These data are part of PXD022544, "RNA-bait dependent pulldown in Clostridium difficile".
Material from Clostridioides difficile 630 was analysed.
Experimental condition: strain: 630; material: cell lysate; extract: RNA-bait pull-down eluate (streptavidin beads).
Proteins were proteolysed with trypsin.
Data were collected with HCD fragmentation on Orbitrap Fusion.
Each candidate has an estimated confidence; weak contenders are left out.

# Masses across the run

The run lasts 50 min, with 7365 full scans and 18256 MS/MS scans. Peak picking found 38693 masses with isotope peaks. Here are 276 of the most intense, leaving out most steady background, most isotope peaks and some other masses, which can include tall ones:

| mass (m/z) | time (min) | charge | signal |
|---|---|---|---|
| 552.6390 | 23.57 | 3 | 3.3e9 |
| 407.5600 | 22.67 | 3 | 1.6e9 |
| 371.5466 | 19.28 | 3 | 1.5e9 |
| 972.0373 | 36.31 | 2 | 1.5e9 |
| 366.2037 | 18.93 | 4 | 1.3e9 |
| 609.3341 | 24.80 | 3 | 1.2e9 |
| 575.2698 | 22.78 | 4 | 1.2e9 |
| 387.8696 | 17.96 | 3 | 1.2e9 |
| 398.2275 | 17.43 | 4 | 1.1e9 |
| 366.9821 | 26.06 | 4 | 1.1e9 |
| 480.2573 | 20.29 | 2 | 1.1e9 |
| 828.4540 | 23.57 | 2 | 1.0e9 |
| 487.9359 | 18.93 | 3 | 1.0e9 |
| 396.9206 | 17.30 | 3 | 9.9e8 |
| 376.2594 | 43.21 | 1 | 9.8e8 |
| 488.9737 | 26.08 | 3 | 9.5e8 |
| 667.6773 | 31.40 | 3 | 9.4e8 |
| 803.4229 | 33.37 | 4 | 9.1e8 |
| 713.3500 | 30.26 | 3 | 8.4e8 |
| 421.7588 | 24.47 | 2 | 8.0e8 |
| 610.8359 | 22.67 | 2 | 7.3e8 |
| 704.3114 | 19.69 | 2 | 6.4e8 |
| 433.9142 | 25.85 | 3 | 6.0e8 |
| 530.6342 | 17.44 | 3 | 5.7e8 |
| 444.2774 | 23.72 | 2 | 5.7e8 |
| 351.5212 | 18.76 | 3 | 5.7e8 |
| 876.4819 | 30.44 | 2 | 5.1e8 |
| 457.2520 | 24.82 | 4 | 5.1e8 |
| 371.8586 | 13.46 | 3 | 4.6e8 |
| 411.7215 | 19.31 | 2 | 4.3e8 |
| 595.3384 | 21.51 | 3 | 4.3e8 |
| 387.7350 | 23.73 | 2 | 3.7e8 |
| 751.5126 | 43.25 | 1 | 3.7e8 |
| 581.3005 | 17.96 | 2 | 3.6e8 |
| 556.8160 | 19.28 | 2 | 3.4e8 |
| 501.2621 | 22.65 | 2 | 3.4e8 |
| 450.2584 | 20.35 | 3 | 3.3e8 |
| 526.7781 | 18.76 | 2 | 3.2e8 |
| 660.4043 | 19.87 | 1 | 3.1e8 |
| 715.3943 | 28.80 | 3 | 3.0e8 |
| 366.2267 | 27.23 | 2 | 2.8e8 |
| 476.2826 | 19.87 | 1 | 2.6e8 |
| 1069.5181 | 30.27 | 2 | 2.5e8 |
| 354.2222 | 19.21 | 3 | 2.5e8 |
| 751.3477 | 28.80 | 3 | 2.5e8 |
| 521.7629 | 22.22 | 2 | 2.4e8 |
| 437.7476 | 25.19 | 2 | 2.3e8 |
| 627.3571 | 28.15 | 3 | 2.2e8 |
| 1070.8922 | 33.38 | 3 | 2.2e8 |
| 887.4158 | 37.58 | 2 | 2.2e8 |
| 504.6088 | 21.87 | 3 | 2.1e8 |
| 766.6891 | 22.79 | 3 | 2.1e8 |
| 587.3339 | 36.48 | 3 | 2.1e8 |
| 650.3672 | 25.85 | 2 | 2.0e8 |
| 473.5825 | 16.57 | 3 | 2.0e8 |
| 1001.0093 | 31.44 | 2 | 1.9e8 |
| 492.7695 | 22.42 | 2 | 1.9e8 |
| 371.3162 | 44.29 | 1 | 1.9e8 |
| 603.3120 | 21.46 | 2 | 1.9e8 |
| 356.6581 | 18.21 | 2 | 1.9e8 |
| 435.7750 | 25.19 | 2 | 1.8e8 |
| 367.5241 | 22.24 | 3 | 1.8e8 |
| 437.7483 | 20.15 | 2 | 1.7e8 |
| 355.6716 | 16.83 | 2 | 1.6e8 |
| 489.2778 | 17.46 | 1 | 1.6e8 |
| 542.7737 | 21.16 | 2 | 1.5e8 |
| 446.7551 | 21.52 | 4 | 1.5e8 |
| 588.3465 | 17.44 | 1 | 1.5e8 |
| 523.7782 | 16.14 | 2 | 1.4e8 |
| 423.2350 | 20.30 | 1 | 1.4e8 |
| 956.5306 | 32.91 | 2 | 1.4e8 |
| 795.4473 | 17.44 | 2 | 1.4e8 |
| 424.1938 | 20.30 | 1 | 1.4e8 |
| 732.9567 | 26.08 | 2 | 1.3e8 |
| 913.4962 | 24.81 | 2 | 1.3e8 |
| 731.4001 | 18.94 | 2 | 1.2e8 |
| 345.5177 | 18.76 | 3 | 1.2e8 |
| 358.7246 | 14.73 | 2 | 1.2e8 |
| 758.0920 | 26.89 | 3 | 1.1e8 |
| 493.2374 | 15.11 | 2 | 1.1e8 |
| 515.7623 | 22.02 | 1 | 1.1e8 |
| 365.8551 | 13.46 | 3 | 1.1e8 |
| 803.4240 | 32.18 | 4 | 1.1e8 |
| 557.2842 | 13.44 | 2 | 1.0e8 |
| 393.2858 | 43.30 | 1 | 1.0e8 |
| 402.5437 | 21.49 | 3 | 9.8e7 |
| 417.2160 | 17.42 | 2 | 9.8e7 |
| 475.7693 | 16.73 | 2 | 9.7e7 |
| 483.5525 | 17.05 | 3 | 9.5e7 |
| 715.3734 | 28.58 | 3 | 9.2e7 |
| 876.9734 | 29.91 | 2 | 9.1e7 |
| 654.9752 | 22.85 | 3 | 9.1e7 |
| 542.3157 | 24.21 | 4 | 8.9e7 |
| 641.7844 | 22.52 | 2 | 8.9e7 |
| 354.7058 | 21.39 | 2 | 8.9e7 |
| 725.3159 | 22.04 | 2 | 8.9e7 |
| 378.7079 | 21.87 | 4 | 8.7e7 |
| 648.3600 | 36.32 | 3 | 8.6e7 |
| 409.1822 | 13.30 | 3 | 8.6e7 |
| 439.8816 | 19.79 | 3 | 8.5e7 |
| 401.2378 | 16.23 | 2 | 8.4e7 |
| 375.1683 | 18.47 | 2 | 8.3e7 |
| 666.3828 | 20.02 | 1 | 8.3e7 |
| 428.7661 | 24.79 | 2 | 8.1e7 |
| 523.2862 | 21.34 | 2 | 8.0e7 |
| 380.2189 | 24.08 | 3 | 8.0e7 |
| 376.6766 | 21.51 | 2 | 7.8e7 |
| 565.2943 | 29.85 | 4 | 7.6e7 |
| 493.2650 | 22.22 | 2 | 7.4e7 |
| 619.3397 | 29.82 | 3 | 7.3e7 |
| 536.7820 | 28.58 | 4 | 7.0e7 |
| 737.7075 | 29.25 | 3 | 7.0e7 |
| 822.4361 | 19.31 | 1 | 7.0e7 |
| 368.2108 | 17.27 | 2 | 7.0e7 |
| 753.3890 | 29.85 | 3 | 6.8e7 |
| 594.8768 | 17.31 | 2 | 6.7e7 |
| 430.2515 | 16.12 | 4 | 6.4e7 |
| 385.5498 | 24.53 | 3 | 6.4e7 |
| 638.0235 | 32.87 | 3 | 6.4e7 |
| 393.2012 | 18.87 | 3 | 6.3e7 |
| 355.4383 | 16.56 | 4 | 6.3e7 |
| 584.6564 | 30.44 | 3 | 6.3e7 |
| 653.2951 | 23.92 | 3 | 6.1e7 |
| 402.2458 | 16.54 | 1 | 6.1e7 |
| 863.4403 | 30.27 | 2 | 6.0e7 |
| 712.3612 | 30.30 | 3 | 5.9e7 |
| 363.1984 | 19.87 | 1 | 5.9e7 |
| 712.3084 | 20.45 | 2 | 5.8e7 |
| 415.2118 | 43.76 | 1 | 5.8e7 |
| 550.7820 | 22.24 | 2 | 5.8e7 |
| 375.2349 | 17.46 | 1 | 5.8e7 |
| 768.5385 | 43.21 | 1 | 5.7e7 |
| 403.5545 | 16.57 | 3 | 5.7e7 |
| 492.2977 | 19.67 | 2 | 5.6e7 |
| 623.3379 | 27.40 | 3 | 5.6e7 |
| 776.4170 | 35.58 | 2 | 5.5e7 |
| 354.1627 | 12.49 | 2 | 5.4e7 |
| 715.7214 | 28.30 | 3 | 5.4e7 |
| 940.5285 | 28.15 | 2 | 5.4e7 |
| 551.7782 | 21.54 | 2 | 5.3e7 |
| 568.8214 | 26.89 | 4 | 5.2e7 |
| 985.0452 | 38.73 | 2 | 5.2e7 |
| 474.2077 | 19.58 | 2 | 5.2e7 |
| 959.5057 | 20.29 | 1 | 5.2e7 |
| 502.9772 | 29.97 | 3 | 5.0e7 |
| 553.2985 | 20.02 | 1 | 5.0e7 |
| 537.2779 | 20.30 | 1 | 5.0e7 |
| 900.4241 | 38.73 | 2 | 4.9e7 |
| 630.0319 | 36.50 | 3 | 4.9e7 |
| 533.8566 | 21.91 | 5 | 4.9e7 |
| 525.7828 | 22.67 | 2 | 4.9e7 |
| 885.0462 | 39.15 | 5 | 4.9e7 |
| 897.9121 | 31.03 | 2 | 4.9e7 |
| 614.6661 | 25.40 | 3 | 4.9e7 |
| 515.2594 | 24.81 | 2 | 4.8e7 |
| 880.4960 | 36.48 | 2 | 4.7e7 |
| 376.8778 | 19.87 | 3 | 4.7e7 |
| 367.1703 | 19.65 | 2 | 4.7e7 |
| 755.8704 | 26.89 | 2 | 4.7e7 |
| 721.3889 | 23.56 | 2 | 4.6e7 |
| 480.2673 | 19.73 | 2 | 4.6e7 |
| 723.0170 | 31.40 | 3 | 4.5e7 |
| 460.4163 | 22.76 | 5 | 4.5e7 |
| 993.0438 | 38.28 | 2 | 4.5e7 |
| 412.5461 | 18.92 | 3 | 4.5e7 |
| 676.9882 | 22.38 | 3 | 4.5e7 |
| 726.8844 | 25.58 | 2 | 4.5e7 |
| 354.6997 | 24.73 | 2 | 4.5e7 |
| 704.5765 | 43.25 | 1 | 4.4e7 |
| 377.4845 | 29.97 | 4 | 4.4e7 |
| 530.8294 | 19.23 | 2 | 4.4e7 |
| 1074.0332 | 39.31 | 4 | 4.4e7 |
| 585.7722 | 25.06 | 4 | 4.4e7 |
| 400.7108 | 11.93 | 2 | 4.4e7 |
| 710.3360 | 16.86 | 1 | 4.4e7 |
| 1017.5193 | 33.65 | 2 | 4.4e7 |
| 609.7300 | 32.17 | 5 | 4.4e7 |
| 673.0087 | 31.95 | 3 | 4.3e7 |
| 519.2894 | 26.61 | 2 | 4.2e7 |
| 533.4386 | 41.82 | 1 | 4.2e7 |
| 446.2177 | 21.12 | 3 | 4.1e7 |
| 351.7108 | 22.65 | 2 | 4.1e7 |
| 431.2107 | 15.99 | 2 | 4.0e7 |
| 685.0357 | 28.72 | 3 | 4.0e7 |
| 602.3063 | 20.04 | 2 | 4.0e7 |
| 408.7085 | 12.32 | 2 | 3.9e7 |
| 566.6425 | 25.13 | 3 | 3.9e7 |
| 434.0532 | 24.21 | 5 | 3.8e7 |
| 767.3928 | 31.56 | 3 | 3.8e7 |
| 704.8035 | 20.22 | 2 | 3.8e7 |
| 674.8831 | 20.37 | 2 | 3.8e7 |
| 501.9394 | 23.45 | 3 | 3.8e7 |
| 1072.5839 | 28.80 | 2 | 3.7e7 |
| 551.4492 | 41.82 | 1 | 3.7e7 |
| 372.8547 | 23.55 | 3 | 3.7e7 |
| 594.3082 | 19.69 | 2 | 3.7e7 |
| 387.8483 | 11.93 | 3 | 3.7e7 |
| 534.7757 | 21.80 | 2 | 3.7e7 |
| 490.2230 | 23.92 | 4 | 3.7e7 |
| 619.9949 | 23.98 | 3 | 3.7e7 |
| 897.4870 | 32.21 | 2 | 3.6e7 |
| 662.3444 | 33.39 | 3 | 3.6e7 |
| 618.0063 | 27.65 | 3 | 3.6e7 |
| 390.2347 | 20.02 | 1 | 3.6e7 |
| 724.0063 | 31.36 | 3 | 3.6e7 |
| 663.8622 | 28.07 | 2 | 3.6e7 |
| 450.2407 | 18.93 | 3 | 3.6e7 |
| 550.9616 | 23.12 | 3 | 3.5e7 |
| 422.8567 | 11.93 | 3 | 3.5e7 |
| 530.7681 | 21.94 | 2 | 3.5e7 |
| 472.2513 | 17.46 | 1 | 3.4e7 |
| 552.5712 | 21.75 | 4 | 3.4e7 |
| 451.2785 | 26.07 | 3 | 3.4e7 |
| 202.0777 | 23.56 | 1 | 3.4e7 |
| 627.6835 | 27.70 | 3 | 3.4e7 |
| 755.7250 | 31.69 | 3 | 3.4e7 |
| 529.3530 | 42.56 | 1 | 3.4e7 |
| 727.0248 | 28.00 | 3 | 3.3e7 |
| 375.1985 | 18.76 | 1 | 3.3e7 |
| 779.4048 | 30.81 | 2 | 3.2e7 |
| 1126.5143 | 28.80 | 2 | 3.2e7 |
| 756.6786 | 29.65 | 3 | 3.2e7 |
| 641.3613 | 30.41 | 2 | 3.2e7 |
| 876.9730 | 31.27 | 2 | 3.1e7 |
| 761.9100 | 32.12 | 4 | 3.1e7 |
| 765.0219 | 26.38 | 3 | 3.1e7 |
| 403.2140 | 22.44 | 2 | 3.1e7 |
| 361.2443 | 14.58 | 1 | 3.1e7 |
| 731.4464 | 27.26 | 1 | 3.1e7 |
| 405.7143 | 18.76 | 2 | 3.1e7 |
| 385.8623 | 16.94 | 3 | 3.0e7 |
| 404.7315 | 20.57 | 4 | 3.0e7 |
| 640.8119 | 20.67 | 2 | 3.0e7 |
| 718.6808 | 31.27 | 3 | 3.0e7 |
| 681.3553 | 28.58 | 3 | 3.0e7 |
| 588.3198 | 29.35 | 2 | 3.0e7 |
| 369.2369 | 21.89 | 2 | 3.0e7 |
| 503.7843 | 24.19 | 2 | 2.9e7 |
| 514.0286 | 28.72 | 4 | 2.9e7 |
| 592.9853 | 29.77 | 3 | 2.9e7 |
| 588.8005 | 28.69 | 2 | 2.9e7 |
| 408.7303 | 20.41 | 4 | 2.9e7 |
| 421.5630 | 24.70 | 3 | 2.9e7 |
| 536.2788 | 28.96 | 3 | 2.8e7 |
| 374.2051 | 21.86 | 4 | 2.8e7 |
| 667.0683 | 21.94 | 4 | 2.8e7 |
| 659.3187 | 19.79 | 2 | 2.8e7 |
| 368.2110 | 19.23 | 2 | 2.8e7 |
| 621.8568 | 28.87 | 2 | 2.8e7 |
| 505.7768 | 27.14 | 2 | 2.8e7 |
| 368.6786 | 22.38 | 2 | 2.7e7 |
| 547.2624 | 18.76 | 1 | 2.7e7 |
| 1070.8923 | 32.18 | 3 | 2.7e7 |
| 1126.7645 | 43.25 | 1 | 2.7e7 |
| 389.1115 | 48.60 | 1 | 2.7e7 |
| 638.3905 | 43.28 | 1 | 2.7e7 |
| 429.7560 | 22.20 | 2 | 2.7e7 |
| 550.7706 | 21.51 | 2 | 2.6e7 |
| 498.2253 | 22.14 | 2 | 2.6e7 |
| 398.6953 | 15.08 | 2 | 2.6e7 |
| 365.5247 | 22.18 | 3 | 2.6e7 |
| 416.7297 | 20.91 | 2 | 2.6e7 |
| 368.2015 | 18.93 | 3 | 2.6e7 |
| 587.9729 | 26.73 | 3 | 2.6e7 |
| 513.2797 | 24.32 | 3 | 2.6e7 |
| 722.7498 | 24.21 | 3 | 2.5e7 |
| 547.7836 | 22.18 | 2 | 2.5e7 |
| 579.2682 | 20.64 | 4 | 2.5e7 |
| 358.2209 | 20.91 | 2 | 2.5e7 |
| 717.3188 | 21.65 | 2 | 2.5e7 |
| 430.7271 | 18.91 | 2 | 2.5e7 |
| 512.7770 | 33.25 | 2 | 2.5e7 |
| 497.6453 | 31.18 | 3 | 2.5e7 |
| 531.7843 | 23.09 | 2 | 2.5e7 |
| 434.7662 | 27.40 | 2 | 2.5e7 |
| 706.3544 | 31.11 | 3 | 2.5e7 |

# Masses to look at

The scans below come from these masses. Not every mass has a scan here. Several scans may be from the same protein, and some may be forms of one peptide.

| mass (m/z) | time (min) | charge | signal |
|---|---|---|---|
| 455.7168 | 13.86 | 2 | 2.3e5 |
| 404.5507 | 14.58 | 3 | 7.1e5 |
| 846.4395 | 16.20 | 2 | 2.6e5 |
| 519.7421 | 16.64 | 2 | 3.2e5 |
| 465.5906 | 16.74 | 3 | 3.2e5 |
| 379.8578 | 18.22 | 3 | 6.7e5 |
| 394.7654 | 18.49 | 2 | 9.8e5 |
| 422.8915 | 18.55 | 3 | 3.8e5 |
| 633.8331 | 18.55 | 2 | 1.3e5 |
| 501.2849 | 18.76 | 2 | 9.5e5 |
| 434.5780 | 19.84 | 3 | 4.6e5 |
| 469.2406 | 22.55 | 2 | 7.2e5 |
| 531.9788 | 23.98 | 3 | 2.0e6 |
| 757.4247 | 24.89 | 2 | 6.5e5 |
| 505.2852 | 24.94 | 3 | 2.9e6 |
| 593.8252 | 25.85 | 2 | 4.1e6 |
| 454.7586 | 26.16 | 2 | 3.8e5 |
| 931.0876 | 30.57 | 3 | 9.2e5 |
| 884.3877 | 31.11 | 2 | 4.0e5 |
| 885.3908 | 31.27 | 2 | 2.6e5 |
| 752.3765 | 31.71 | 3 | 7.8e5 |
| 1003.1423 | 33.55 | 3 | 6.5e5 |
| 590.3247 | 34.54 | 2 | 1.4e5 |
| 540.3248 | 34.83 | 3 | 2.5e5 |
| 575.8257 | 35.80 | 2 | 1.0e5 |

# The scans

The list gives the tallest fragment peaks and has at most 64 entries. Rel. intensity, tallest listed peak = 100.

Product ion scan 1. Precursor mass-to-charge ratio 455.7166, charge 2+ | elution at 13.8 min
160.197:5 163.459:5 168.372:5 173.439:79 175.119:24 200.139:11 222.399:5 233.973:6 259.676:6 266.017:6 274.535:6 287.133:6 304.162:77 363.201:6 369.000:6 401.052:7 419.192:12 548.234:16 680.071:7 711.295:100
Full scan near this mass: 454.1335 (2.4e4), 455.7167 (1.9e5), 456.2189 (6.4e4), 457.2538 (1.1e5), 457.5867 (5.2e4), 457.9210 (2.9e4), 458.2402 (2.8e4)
Labelled peaks: 175.119 is y1 | 200.139 is b2 | 287.133 is y2-NH3 | 304.162 is y2 | 363.201 is b3 | 419.192 is y3 | 548.234 is y4 | 711.295 is y5
Candidate: AKYEDER, 99%
Protein: Phosphoenolpyruvate-protein phosphotransferase (ptsI, Q183J1)

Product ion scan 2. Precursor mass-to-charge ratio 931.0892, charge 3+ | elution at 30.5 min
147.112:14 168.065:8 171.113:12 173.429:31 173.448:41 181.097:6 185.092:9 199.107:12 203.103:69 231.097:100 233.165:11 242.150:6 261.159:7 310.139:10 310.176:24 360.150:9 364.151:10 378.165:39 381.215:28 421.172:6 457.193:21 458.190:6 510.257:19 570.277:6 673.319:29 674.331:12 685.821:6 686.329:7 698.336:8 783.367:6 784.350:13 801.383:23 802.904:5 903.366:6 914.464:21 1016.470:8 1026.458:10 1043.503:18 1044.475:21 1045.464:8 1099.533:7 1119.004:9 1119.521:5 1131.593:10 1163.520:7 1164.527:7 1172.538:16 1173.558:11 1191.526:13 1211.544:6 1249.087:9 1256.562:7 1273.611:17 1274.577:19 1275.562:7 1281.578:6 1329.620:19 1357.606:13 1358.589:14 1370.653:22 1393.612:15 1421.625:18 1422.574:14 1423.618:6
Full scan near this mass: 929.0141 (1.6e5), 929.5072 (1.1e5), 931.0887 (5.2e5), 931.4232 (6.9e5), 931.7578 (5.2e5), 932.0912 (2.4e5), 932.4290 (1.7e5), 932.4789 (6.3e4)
Labelled peaks: 147.112 is y1 | 171.113 is int PT-CO | 181.097 is int PT-H2O | 199.107 is int PT | 203.103 is a2 | 231.097 is b2 | 233.165 is int FL-CO | 242.150 is int IQ | 261.159 is int FL | 310.176 is y2 | 360.150 is b3-H2O | 364.151 is int YEA | 378.165 is b3 | 381.215 is y3 | 421.172 is int QYE | 457.193 is int PTEE | 510.257 is y4 | 570.277 is int PTEEI | 673.319 is y5 | 685.821 is y11²⁺ | 686.329 is y11²⁺ 13C | 698.336 is int PTEEIQ | 783.367 is y6-H2O | 784.350 is y6-NH3 | 801.383 is y6 | 914.464 is y7 | 1026.458 is y8-NH3 | 1043.503 is y8 | 1172.538 is y9 | 1256.562 is y10-NH3 | 1273.611 is y10 | 1357.606 is b11-CH4SO | 1370.653 is y11 | 1393.612 is a11 | 1421.625 is b11
Candidate: TEFLYM[Oxidation]DRDSFPTEEIQYEAYK, 99%
Protein: Phosphoenolpyruvate-protein phosphotransferase (ptsI, Q183J1)

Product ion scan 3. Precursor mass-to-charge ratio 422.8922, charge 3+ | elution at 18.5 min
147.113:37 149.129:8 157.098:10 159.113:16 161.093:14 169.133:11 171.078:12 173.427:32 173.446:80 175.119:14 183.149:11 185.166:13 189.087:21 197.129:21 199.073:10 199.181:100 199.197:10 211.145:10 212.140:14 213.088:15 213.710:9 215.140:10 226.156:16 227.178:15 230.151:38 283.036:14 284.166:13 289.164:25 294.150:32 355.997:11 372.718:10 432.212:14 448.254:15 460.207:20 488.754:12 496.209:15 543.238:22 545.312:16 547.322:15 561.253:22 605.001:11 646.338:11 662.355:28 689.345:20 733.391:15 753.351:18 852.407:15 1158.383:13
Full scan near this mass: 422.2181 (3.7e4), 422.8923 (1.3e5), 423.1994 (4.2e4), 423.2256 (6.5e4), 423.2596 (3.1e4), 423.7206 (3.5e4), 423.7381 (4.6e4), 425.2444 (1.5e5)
Labelled peaks: 147.113 is y1 | 199.181 is a2 | 227.178 is b2 | 230.151 is y2-CH4SO | 294.150 is y2 | 432.212 is y4-CH4SO | 460.207 is int KESD | 496.209 is y4 | 561.253 is y5-CH4SO | 689.345 is y6-CH4SO | 753.351 is y6 | 852.407 is y7
Candidate: LITSVKESDM[Oxidation]K, 99%
Protein: Phosphoenolpyruvate-protein phosphotransferase (ptsI, Q183J1)

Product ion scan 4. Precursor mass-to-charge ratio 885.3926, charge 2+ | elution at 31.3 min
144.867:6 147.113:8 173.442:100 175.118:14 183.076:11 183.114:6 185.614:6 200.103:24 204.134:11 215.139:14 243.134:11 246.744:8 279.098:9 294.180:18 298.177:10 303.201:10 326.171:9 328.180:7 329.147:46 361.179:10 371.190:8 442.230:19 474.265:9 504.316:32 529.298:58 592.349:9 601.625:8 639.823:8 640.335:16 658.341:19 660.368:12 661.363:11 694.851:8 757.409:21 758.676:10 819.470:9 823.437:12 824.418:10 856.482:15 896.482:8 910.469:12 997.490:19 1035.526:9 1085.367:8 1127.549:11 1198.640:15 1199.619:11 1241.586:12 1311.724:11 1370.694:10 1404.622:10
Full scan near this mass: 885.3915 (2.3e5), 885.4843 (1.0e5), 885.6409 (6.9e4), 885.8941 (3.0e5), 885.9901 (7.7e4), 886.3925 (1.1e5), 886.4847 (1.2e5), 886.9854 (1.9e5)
Labelled peaks: 147.113 is y1 | 215.139 is a2 | 243.134 is b2 | 294.180 is y2 | 326.171 is b3-CH4SO | 504.316 is y4 | 819.470 is y7 | 1035.526 is y9
Candidate: LEM[Oxidation]DDDSEDLSPLFK, 90%
Protein: Large ribosomal subunit assembly factor BipA (bipA, Q185Q6)

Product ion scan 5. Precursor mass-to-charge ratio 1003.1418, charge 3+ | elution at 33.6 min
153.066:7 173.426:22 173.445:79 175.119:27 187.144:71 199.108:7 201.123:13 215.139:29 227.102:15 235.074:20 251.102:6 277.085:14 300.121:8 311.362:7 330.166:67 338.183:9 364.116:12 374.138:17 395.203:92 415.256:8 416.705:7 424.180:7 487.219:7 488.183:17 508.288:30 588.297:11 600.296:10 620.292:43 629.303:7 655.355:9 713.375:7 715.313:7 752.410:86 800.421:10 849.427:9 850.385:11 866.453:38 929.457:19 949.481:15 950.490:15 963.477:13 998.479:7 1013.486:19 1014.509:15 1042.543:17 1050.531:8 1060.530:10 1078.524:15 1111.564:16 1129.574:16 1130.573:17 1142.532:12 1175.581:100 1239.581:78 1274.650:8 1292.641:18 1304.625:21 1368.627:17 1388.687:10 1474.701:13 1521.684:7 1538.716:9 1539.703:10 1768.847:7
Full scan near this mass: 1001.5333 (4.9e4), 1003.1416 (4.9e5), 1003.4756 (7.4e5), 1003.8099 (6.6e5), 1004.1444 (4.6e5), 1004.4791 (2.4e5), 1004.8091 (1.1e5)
Labelled peaks: 175.119 is y1 | 187.144 is a2 | 199.108 is int EP-CO | 201.123 is int LS | 215.139 is b2 | 227.102 is int EP | 235.074 is int SM[Oxidation] | 251.102 is int SY | 277.085 is int M[Oxidation]E | 330.166 is b3 | 338.183 is y2 | 364.116 is int SM[Oxidation]E | 374.138 is int M[Oxidation]EP | 395.203 is y3 | 488.183 is int PEM[Oxidation]N | 508.288 is y4 | 588.297 is y10-CH4SO²⁺ | 620.292 is y10²⁺ | 655.355 is y5 | 752.410 is y6 | 800.421 is b8 | 849.427 is y7-NH3 | 866.453 is y7 | 929.457 is b9 | 1013.486 is y8 | 1042.543 is b10 | 1111.564 is b11-H2O | 1129.574 is b11 | 1130.573 is b11 13C | 1142.532 is y9 | 1175.581 is y10-CH4SO | 1239.581 is y10 | 1292.641 is b12 | 1304.625 is y11-CH4SO | 1368.627 is y11 | 1388.687 is b13-NH3 | 1768.847 is b16
Candidate: TLDIGGDKELSYLSM[Oxidation]EPEM[Oxidation]NPFLGYR, 99%
Protein: Phosphoenolpyruvate-protein phosphotransferase (ptsI, Q183J1)

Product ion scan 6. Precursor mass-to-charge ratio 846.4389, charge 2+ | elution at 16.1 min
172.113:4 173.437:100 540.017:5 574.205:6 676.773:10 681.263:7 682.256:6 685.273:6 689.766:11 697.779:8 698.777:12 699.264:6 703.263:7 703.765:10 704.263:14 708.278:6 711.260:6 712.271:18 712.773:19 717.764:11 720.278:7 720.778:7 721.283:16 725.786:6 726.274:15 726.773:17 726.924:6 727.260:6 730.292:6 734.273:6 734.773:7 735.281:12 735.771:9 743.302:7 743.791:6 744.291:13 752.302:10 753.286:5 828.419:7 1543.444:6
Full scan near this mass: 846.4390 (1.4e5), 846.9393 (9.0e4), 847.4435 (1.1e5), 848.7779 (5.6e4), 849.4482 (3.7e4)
Labelled peaks: none made
Candidate: unknown

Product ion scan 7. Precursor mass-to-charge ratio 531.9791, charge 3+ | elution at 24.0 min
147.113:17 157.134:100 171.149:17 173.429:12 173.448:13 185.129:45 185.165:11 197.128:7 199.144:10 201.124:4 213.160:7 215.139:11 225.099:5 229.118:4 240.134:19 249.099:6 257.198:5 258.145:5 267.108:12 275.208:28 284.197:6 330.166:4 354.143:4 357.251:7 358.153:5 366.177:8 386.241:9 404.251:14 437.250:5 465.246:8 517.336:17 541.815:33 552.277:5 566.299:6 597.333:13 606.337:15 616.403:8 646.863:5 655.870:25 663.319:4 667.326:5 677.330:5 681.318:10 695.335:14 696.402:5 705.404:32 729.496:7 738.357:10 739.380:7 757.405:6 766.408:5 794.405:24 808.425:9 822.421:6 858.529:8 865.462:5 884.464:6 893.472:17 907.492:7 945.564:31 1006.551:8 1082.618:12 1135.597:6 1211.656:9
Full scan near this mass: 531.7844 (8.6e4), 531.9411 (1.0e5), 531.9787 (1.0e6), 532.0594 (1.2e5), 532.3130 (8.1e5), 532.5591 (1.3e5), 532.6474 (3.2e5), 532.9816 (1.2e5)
Labelled peaks: 147.113 is y1 | 157.134 is a2 | 171.149 is int VV-CO | 185.129 is b2 | 185.165 is int LV-CO | 199.144 is int VV | 201.124 is int VE-CO | 213.160 is int LV | 225.099 is int HS | 229.118 is int VE | 240.134 is int EK-H2O | 249.099 is int EH-H2O | 257.198 is y2-H2O | 258.145 is int EK | 267.108 is int EH | 275.208 is y2 | 284.197 is b3 | 330.166 is int SEL | 354.143 is int EHS | 366.177 is int VEH | 386.241 is y3-H2O | 404.251 is y3 | 465.246 is int VVEH | 517.336 is y4 | 541.815 is y9²⁺ | 597.333 is y10-H2O²⁺ | 606.337 is y10²⁺ | 616.403 is y5 | 646.863 is y11-H2O²⁺ | 655.870 is y11²⁺ | 696.402 is y12-H2O²⁺ | 705.404 is y12²⁺ | 858.529 is y7 | 945.564 is y8 | 1082.618 is y9 | 1211.656 is y10
Candidate: ALVVEHSELVIEKK, 99%
Protein: Phosphoenolpyruvate-protein phosphotransferase (ptsI, Q183J1)

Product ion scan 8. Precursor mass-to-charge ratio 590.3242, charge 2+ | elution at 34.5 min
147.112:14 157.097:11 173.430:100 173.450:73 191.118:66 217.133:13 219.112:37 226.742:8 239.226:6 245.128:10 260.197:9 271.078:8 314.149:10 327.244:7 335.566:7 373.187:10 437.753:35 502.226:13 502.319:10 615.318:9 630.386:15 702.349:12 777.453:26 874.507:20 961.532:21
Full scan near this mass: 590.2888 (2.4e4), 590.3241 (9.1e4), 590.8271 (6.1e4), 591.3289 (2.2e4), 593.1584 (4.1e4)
Labelled peaks: 147.112 is y1 | 191.118 is a2 | 217.133 is int PF-CO | 219.112 is b2 | 245.128 is int PF | 260.197 is y2 | 373.187 is int PFQ | 437.753 is y7²⁺ | 502.226 is int PFQE | 502.319 is y4 | 630.386 is y5 | 777.453 is y6 | 874.507 is y7 | 961.532 is y8
Candidate: AFSPFQELIK, 99%
Protein: CRISPR-associated Cas3 family helicase (CD630_29780, Q184G8)

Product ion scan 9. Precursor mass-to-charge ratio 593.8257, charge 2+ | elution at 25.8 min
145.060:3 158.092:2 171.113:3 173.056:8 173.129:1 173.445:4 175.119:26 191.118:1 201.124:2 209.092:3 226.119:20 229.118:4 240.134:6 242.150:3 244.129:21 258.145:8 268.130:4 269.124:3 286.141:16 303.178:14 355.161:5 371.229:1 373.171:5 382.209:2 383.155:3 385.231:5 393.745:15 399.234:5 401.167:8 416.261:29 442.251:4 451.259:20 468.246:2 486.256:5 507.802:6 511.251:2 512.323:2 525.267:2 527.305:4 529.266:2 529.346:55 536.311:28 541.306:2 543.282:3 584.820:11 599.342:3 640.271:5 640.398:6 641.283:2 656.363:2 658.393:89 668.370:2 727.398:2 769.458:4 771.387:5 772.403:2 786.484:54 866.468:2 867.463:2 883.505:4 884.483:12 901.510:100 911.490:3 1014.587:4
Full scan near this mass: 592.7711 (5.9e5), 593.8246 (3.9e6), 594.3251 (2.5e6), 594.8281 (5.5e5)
Labelled peaks: none made
Candidate: none found

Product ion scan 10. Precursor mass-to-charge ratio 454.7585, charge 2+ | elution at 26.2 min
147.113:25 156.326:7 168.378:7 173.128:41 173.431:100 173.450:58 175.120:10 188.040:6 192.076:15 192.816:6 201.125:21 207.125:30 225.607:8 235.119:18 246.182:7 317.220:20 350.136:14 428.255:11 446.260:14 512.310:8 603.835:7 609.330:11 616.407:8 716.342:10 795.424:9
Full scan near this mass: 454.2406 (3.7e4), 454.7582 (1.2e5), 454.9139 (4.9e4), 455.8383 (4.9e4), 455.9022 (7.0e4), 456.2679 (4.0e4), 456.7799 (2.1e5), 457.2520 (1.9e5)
Labelled peaks: 147.113 is y1 | 173.128 is a2 | 201.125 is b2 | 317.220 is y3 | 350.136 is int YEG | 428.255 is y4-H2O | 446.260 is y4 | 609.330 is y5 | 795.424 is y7
Candidate: LSVYEGLK, 99%
Protein: Large ribosomal subunit assembly factor BipA (bipA, Q185Q6)

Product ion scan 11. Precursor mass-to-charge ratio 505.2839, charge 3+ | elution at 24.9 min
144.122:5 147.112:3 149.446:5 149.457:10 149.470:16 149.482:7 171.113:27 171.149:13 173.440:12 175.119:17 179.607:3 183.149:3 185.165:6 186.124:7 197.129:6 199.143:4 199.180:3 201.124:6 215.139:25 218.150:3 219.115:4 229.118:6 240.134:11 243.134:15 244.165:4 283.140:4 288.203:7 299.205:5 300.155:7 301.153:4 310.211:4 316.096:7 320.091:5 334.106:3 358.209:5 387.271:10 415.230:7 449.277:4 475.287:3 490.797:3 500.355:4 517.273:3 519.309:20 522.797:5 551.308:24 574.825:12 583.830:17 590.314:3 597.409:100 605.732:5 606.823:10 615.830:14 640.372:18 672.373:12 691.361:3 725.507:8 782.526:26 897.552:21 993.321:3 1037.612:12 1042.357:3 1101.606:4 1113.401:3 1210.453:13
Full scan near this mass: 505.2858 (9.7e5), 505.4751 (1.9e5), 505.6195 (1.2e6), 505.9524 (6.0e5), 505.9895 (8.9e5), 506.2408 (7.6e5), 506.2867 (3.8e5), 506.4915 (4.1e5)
Labelled peaks: 171.113 is b2 | 175.119 is y1 | 186.124 is int GK | 215.139 is int LE-CO | 243.134 is int LE | 288.203 is y2 | 299.205 is y5²⁺ | 300.155 is int LEG | 301.153 is int DGK | 310.211 is int PIV | 316.096 is int EGM[Oxidation]-H2O | 320.091 is int GM[Oxidation]D | 334.106 is int EGM[Oxidation] | 387.271 is y3 | 449.277 is y8²⁺ | 490.797 is y9-CH4SO²⁺ | 500.355 is y4 | 519.309 is y10-CH4SO²⁺ | 522.797 is y9²⁺ | 551.308 is y10²⁺ | 583.830 is y11-CH4SO²⁺ | 597.409 is y5 | 606.823 is y11-H2O²⁺ | 615.830 is y11²⁺ | 640.372 is y12-CH4SO²⁺ | 672.373 is y12²⁺ | 725.507 is y6 | 782.526 is y7 | 897.552 is y8 | 1037.612 is y10-CH4SO | 1101.606 is y10
Candidate: AVLEGM[Oxidation]DGKPIVIR, 99%
Protein: Phosphoenolpyruvate-protein phosphotransferase (ptsI, Q183J1)

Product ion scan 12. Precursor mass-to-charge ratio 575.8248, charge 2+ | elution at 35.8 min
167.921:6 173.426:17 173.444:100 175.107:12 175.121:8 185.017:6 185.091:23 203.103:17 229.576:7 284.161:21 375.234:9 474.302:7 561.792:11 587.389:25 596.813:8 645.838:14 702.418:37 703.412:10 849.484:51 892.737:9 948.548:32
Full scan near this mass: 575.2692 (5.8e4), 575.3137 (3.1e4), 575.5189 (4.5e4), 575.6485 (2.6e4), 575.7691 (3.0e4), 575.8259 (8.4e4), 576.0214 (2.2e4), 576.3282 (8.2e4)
Labelled peaks: 175.107 is a2 | 175.121 is y1 | 185.091 is b2-H2O | 203.103 is b2 | 284.161 is b3-H2O | 375.234 is y3 | 474.302 is y4 | 587.389 is y5 | 702.418 is y6 | 849.484 is y7 | 948.548 is y8
Candidate: TTVFDIVLSR, 99%
Protein: Molybdopterin molybdenumtransferase (CD630_20690, Q188D6)

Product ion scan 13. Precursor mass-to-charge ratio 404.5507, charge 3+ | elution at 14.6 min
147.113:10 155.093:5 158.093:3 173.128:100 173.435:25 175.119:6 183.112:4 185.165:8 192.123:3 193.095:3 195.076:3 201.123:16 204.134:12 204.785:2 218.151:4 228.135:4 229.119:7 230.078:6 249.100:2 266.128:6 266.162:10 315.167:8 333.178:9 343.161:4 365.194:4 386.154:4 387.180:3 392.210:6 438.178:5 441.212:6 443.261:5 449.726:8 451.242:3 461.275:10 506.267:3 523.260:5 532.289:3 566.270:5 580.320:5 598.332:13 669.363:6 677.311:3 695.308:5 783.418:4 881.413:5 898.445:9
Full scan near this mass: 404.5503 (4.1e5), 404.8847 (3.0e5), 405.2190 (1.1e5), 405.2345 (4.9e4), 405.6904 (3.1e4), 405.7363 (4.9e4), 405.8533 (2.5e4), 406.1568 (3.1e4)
Labelled peaks: 147.113 is y1 | 173.128 is a2 | 183.112 is b2-H2O | 201.123 is b2 | 204.134 is y2 | 229.119 is int ID | 230.078 is int DN | 266.162 is int HK | 315.167 is y3-H2O | 333.178 is y3 | 343.161 is int IDN | 392.210 is y7²⁺ | 438.178 is int DNAH | 441.212 is y8-NH3²⁺ | 443.261 is y4-H2O | 449.726 is y8²⁺ | 451.242 is int NAHK | 461.275 is y4 | 506.267 is y9²⁺ | 580.320 is y5-H2O | 598.332 is y5 | 669.363 is y6 | 783.418 is y7 | 881.413 is y8-NH3 | 898.445 is y8
Candidate: TVIDNAHKEGK, 99%
Protein: Phosphoenolpyruvate-protein phosphotransferase (ptsI, Q183J1)

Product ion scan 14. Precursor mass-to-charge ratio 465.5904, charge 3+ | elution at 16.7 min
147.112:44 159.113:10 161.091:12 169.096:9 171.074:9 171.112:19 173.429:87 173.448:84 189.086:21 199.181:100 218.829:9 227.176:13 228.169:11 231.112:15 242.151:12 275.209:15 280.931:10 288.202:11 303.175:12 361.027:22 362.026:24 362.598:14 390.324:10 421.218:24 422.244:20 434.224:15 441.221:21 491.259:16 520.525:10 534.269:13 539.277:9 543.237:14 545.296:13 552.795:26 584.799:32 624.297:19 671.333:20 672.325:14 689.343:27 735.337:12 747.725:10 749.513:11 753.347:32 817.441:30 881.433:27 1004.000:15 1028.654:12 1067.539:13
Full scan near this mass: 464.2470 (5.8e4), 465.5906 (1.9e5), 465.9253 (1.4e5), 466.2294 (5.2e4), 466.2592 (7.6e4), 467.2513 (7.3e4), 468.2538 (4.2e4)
Against scan 3, this peptide measures about 128.09 Da heavier. Shared peaks include that scan's b2 and y1. Shifted by that mass: that scan's y2 to 422.244 (y3 here), y4 to 624.297 (y5 here), y6 to 881.433 (y7 here).
Labelled peaks: 147.112 is y1 | 199.181 is a2 | 227.176 is b2 | 275.209 is y2 | 422.244 is y3 | 441.221 is y7²⁺ | 534.269 is y9²⁺ | 552.795 is y10-CH4SO²⁺ | 584.799 is y10²⁺ | 624.297 is y5 | 689.343 is y6-CH4SO | 735.337 is y6-H2O | 753.347 is y6 | 817.441 is y7-CH4SO | 881.433 is y7 | 1067.539 is y9
Candidate: LITSVKESDM[Oxidation]KK, 99%
Protein: Phosphoenolpyruvate-protein phosphotransferase (ptsI, Q183J1)

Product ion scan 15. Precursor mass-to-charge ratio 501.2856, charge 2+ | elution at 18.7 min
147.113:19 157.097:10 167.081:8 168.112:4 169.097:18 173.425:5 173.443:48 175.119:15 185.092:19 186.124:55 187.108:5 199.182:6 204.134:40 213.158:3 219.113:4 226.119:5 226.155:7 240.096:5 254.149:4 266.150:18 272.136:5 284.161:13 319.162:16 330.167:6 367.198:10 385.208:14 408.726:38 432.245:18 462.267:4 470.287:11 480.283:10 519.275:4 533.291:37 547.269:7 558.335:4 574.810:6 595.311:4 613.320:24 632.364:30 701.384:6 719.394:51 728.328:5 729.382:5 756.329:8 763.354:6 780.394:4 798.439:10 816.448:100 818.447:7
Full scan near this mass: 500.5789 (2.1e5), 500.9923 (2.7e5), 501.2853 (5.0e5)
Labelled peaks: 147.113 is y1 | 157.097 is int PS-CO | 167.081 is int PS-H2O | 168.112 is b2-H2O | 169.097 is b2-NH3 | 185.092 is int PS | 186.124 is b2 | 187.108 is y2-NH3 | 204.134 is y2 | 226.155 is int KP | 266.150 is b3-NH3 | 284.161 is int PSV | 319.162 is y3 | 330.167 is int TLD | 385.208 is int PSVT | 408.726 is y8²⁺ | 432.245 is y4 | 533.291 is y5 | 613.320 is int PSVTLD | 632.364 is y6 | 701.384 is y7-H2O | 719.394 is y7 | 798.439 is b8 | 816.448 is y8
Candidate: GKPSVTLDGK, 99%
Protein: Phosphoenolpyruvate-protein phosphotransferase (ptsI, Q183J1)

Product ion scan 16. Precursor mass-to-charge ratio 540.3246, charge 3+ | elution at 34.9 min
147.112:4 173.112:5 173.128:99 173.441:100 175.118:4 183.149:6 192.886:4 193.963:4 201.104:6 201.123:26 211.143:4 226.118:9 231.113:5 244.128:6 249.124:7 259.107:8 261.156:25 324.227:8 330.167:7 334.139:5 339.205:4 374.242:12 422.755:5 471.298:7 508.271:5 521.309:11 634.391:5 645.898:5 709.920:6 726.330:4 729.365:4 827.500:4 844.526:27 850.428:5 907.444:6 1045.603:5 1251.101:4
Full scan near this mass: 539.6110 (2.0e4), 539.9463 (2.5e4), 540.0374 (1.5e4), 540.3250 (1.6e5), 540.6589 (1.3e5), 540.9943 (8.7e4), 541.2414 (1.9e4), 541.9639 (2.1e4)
Labelled peaks: 147.112 is y1 | 173.128 is a2 | 183.149 is int PI-CO | 201.123 is b2 | 211.143 is int PI | 244.128 is y2-NH3 | 261.156 is y2 | 324.227 is int PIL | 330.167 is b3 | 334.139 is int EFG | 374.242 is y3 | 471.298 is int PILF | 521.309 is y4 | 634.391 is y5 | 709.920 is y12²⁺ | 827.500 is y7-NH3 | 844.526 is y7
Candidate: SLEFGLKPILFINK, 99%
Protein: Large ribosomal subunit assembly factor BipA (bipA, Q185Q6)

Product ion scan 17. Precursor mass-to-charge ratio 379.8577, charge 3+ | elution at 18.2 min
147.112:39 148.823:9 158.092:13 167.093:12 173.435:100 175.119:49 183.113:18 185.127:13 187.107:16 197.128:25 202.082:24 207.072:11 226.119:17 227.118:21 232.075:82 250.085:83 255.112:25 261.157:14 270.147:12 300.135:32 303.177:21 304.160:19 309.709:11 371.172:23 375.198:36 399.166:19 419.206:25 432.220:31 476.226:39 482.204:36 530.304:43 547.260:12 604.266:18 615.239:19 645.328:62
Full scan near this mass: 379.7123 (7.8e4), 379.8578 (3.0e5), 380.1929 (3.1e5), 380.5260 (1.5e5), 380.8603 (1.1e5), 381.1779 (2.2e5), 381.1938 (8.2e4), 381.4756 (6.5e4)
Labelled peaks: none made
Candidate: unassigned

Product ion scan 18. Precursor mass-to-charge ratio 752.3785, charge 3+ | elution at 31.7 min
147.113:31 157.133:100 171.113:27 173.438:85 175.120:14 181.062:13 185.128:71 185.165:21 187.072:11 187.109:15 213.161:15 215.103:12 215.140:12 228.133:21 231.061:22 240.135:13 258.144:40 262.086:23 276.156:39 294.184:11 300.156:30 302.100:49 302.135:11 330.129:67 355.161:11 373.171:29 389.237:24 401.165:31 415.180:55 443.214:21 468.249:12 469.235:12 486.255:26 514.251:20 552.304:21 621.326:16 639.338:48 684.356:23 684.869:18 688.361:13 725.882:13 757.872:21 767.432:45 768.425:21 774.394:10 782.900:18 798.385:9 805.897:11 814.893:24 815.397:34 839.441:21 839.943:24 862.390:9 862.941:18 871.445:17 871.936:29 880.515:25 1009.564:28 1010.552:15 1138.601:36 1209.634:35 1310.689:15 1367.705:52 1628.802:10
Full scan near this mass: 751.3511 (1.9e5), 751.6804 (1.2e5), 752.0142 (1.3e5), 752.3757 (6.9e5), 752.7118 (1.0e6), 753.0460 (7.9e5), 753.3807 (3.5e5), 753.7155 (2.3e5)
Labelled peaks: 147.113 is y1 | 157.133 is a2 | 185.128 is b2 | 185.165 is int VL-CO | 187.072 is int AD | 187.109 is int DV-CO | 213.161 is int VL | 215.103 is int DV | 228.133 is int LN | 231.061 is int DD | 258.144 is y2-H2O | 262.086 is int NM[Oxidation] | 276.156 is y2 | 300.156 is b3 | 302.100 is int ADD | 302.135 is int TAE | 330.129 is int DDV | 389.237 is y3 | 401.165 is int ADDV | 415.180 is b4 | 443.214 is int DDVL | 486.255 is a5 | 514.251 is b5 | 552.304 is y4 | 621.326 is y5-H2O | 639.338 is y5 | 684.356 is y12²⁺ | 757.872 is y13²⁺ | 767.432 is y6 | 782.900 is y14-CH4SO²⁺ | 805.897 is y14-H2O²⁺ | 814.893 is y14²⁺ | 815.397 is y14²⁺ 13C | 839.441 is y15-CH4SO²⁺ | 839.943 is y15-CH4SO²⁺ 13C | 871.445 is y15²⁺ | 880.515 is y7 | 1009.564 is y8 | 1138.601 is y9 | 1209.634 is y10 | 1310.689 is y11 | 1367.705 is y12 | 1628.802 is y14
Candidate: LADDVLNM[Oxidation]GTAEEIKSYIEK, 99%
Protein: Phosphoenolpyruvate-protein phosphotransferase (ptsI, Q183J1)

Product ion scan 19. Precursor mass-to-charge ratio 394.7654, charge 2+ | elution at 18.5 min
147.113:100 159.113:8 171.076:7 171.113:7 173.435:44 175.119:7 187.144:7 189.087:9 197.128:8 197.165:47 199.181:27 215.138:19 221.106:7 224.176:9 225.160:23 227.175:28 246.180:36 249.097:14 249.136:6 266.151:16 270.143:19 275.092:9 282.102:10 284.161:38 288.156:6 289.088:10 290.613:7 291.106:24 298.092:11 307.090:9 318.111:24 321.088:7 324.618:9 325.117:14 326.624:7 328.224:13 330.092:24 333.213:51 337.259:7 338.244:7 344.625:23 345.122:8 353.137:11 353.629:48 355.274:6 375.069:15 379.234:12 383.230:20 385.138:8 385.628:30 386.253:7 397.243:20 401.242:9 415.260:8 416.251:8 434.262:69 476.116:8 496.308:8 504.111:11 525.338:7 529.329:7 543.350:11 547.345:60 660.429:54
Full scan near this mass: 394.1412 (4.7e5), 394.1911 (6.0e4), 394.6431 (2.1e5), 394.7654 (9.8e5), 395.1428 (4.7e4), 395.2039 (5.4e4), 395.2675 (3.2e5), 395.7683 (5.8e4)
Labelled peaks: 147.113 is y1 | 224.176 is b2-H2O | 225.160 is b2-NH3 | 246.180 is y2 | 270.143 is int TSV-H2O | 288.156 is int TSV | 328.224 is int LIT | 333.213 is y3 | 337.259 is b3-H2O | 338.244 is b3-NH3 | 355.274 is b3 | 386.253 is precursor-NH3²⁺ | 401.242 is int ITSV | 416.251 is y4-H2O | 434.262 is y4 | 525.338 is b5-H2O | 529.329 is y5-H2O | 543.350 is b5 | 547.345 is y5 | 660.429 is y6
Candidate: KLITSVK, 95%
Protein: Phosphoenolpyruvate-protein phosphotransferase (ptsI, Q183J1)

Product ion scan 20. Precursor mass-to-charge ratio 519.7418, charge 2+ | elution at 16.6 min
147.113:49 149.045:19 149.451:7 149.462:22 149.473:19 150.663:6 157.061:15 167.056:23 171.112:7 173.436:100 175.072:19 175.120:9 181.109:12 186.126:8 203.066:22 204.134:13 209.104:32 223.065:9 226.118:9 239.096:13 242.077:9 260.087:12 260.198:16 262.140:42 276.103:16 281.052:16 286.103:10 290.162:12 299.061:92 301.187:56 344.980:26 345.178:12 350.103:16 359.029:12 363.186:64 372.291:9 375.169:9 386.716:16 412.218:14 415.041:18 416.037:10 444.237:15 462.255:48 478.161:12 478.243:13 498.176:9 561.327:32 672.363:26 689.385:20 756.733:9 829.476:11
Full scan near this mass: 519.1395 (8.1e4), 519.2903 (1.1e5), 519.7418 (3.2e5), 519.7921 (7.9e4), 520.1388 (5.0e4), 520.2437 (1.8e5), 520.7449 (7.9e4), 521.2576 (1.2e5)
Labelled peaks: 147.113 is y1 | 175.072 is a2 | 203.066 is b2 | 262.140 is y2 | 286.103 is b3-CH4SO | 345.178 is y3-H2O | 350.103 is b3 | 363.186 is y3 | 375.169 is int M[Oxidation]QV | 444.237 is y4-H2O | 462.255 is y4 | 478.161 is b4 | 561.327 is y5 | 672.363 is y6-NH3 | 689.385 is y6
Candidate: SDM[Oxidation]QVVTDK, 99%
Protein: Nitroreductase-family protein (CD630_11250, Q18AY4)

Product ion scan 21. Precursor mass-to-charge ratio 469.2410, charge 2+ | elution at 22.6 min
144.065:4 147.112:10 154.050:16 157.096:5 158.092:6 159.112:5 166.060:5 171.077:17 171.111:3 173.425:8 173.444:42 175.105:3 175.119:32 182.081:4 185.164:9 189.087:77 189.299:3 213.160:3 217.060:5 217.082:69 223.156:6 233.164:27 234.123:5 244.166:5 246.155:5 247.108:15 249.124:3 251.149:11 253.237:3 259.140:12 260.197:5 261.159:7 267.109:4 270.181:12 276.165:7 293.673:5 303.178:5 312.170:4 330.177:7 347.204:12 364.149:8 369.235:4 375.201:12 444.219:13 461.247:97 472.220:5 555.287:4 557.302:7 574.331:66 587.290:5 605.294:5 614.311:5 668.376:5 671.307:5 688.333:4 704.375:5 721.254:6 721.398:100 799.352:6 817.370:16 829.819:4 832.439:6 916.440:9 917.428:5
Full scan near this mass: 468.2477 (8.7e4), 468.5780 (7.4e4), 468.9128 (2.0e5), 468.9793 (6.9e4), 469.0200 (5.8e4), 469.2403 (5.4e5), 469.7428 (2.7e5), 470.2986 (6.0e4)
Labelled peaks: 158.092 is y1-NH3 | 175.119 is y1 | 189.087 is a2 | 217.082 is b2 | 233.164 is int FI-CO | 259.140 is y2-NH3 | 261.159 is int FI | 276.165 is y2 | 330.177 is y3-NH3 | 347.204 is y3 | 364.149 is b3 | 375.201 is int FIN | 444.219 is y4-NH3 | 461.247 is y4 | 557.302 is y5-NH3 | 574.331 is y5 | 704.375 is y6-NH3 | 721.398 is y6
Candidate: SEFINATR, 99%
Protein: Large ribosomal subunit assembly factor BipA (bipA, Q185Q6)

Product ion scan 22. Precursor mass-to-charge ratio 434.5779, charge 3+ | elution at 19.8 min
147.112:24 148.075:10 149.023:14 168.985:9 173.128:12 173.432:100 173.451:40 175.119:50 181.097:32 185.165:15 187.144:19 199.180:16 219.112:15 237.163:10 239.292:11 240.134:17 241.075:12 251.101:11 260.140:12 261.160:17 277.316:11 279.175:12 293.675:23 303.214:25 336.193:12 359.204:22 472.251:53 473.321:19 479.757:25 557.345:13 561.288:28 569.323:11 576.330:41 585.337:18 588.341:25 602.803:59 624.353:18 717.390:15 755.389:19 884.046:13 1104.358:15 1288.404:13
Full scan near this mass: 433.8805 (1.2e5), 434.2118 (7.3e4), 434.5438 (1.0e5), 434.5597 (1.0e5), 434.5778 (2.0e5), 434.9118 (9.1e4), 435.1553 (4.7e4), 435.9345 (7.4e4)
Labelled peaks: none made
Candidate: unassigned

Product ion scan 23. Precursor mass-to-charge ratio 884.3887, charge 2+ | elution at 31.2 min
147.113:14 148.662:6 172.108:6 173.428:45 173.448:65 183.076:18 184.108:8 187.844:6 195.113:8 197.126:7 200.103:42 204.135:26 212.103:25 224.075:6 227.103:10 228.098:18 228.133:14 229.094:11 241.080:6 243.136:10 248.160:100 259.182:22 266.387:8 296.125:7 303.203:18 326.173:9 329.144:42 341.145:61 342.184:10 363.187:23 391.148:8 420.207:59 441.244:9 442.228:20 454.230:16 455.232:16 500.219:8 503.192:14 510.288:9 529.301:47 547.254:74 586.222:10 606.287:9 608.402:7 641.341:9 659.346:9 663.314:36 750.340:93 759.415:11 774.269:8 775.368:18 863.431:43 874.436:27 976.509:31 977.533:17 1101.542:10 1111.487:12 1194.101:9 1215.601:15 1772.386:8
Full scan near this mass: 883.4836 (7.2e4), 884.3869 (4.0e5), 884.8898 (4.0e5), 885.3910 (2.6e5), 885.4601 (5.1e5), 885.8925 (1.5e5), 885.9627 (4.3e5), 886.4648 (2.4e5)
Labelled peaks: none made
Candidate: no peptide assigned

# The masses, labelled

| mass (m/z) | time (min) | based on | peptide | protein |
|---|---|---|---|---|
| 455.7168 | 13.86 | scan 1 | AKYEDER | ptsI |
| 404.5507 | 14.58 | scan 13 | TVIDNAHKEGK | ptsI |
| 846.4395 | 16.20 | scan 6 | no label | - |
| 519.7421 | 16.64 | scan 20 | SDM[Oxidation]QVVTDK | Nitroreductase-family protein (Q18AY4) |
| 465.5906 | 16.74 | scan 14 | LITSVKESDM[Oxidation]KK | ptsI |
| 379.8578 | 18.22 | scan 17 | no label | - |
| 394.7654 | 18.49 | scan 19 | KLITSVK | ptsI |
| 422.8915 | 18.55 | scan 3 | LITSVKESDM[Oxidation]K | ptsI |
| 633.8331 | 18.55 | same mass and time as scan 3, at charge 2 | LITSVKESDM[Oxidation]K | ptsI |
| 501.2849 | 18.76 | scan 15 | GKPSVTLDGK | ptsI |
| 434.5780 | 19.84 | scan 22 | no label | - |
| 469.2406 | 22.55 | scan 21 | SEFINATR | bipA |
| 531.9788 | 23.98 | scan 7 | ALVVEHSELVIEKK | ptsI |
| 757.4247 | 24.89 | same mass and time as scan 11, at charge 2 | AVLEGM[Oxidation]DGKPIVIR | ptsI |
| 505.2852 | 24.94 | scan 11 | AVLEGM[Oxidation]DGKPIVIR | ptsI |
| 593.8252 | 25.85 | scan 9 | no label | - |
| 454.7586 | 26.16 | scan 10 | LSVYEGLK | bipA |
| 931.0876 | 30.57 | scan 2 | TEFLYM[Oxidation]DRDSFPTEEIQYEAYK | ptsI |
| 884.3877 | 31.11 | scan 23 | no label | - |
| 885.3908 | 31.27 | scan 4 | LEM[Oxidation]DDDSEDLSPLFK | bipA |
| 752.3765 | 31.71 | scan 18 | LADDVLNM[Oxidation]GTAEEIKSYIEK | ptsI |
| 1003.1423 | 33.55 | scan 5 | TLDIGGDKELSYLSM[Oxidation]EPEM[Oxidation]NPFLGYR | ptsI |
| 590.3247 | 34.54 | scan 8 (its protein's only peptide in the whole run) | AFSPFQELIK | CRISPR-associated Cas3 family helicase (Q184G8) (rests on one peptide) |
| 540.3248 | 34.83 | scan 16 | SLEFGLKPILFINK | bipA |
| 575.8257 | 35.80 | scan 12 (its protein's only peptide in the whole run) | TTVFDIVLSR | Molybdopterin molybdenumtransferase (Q188D6) (rests on one peptide) |

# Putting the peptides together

- Scans 1, 2, 3, 5, 7, 11, 13, 14, 15, 18 and 19: 11 peptides of Phosphoenolpyruvate-protein phosphotransferase (ptsI, Q183J1). These scans cover residues 17-30, 243-249, 257-266, 296-357, 486-496 and 534-566 of its 570 residues.
- Scans 4, 10, 16 and 21: 4 peptides of Large ribosomal subunit assembly factor BipA (bipA, Q185Q6). These scans cover residues 118-131, 176-190, 256-263 and 454-461 of its 607 residues.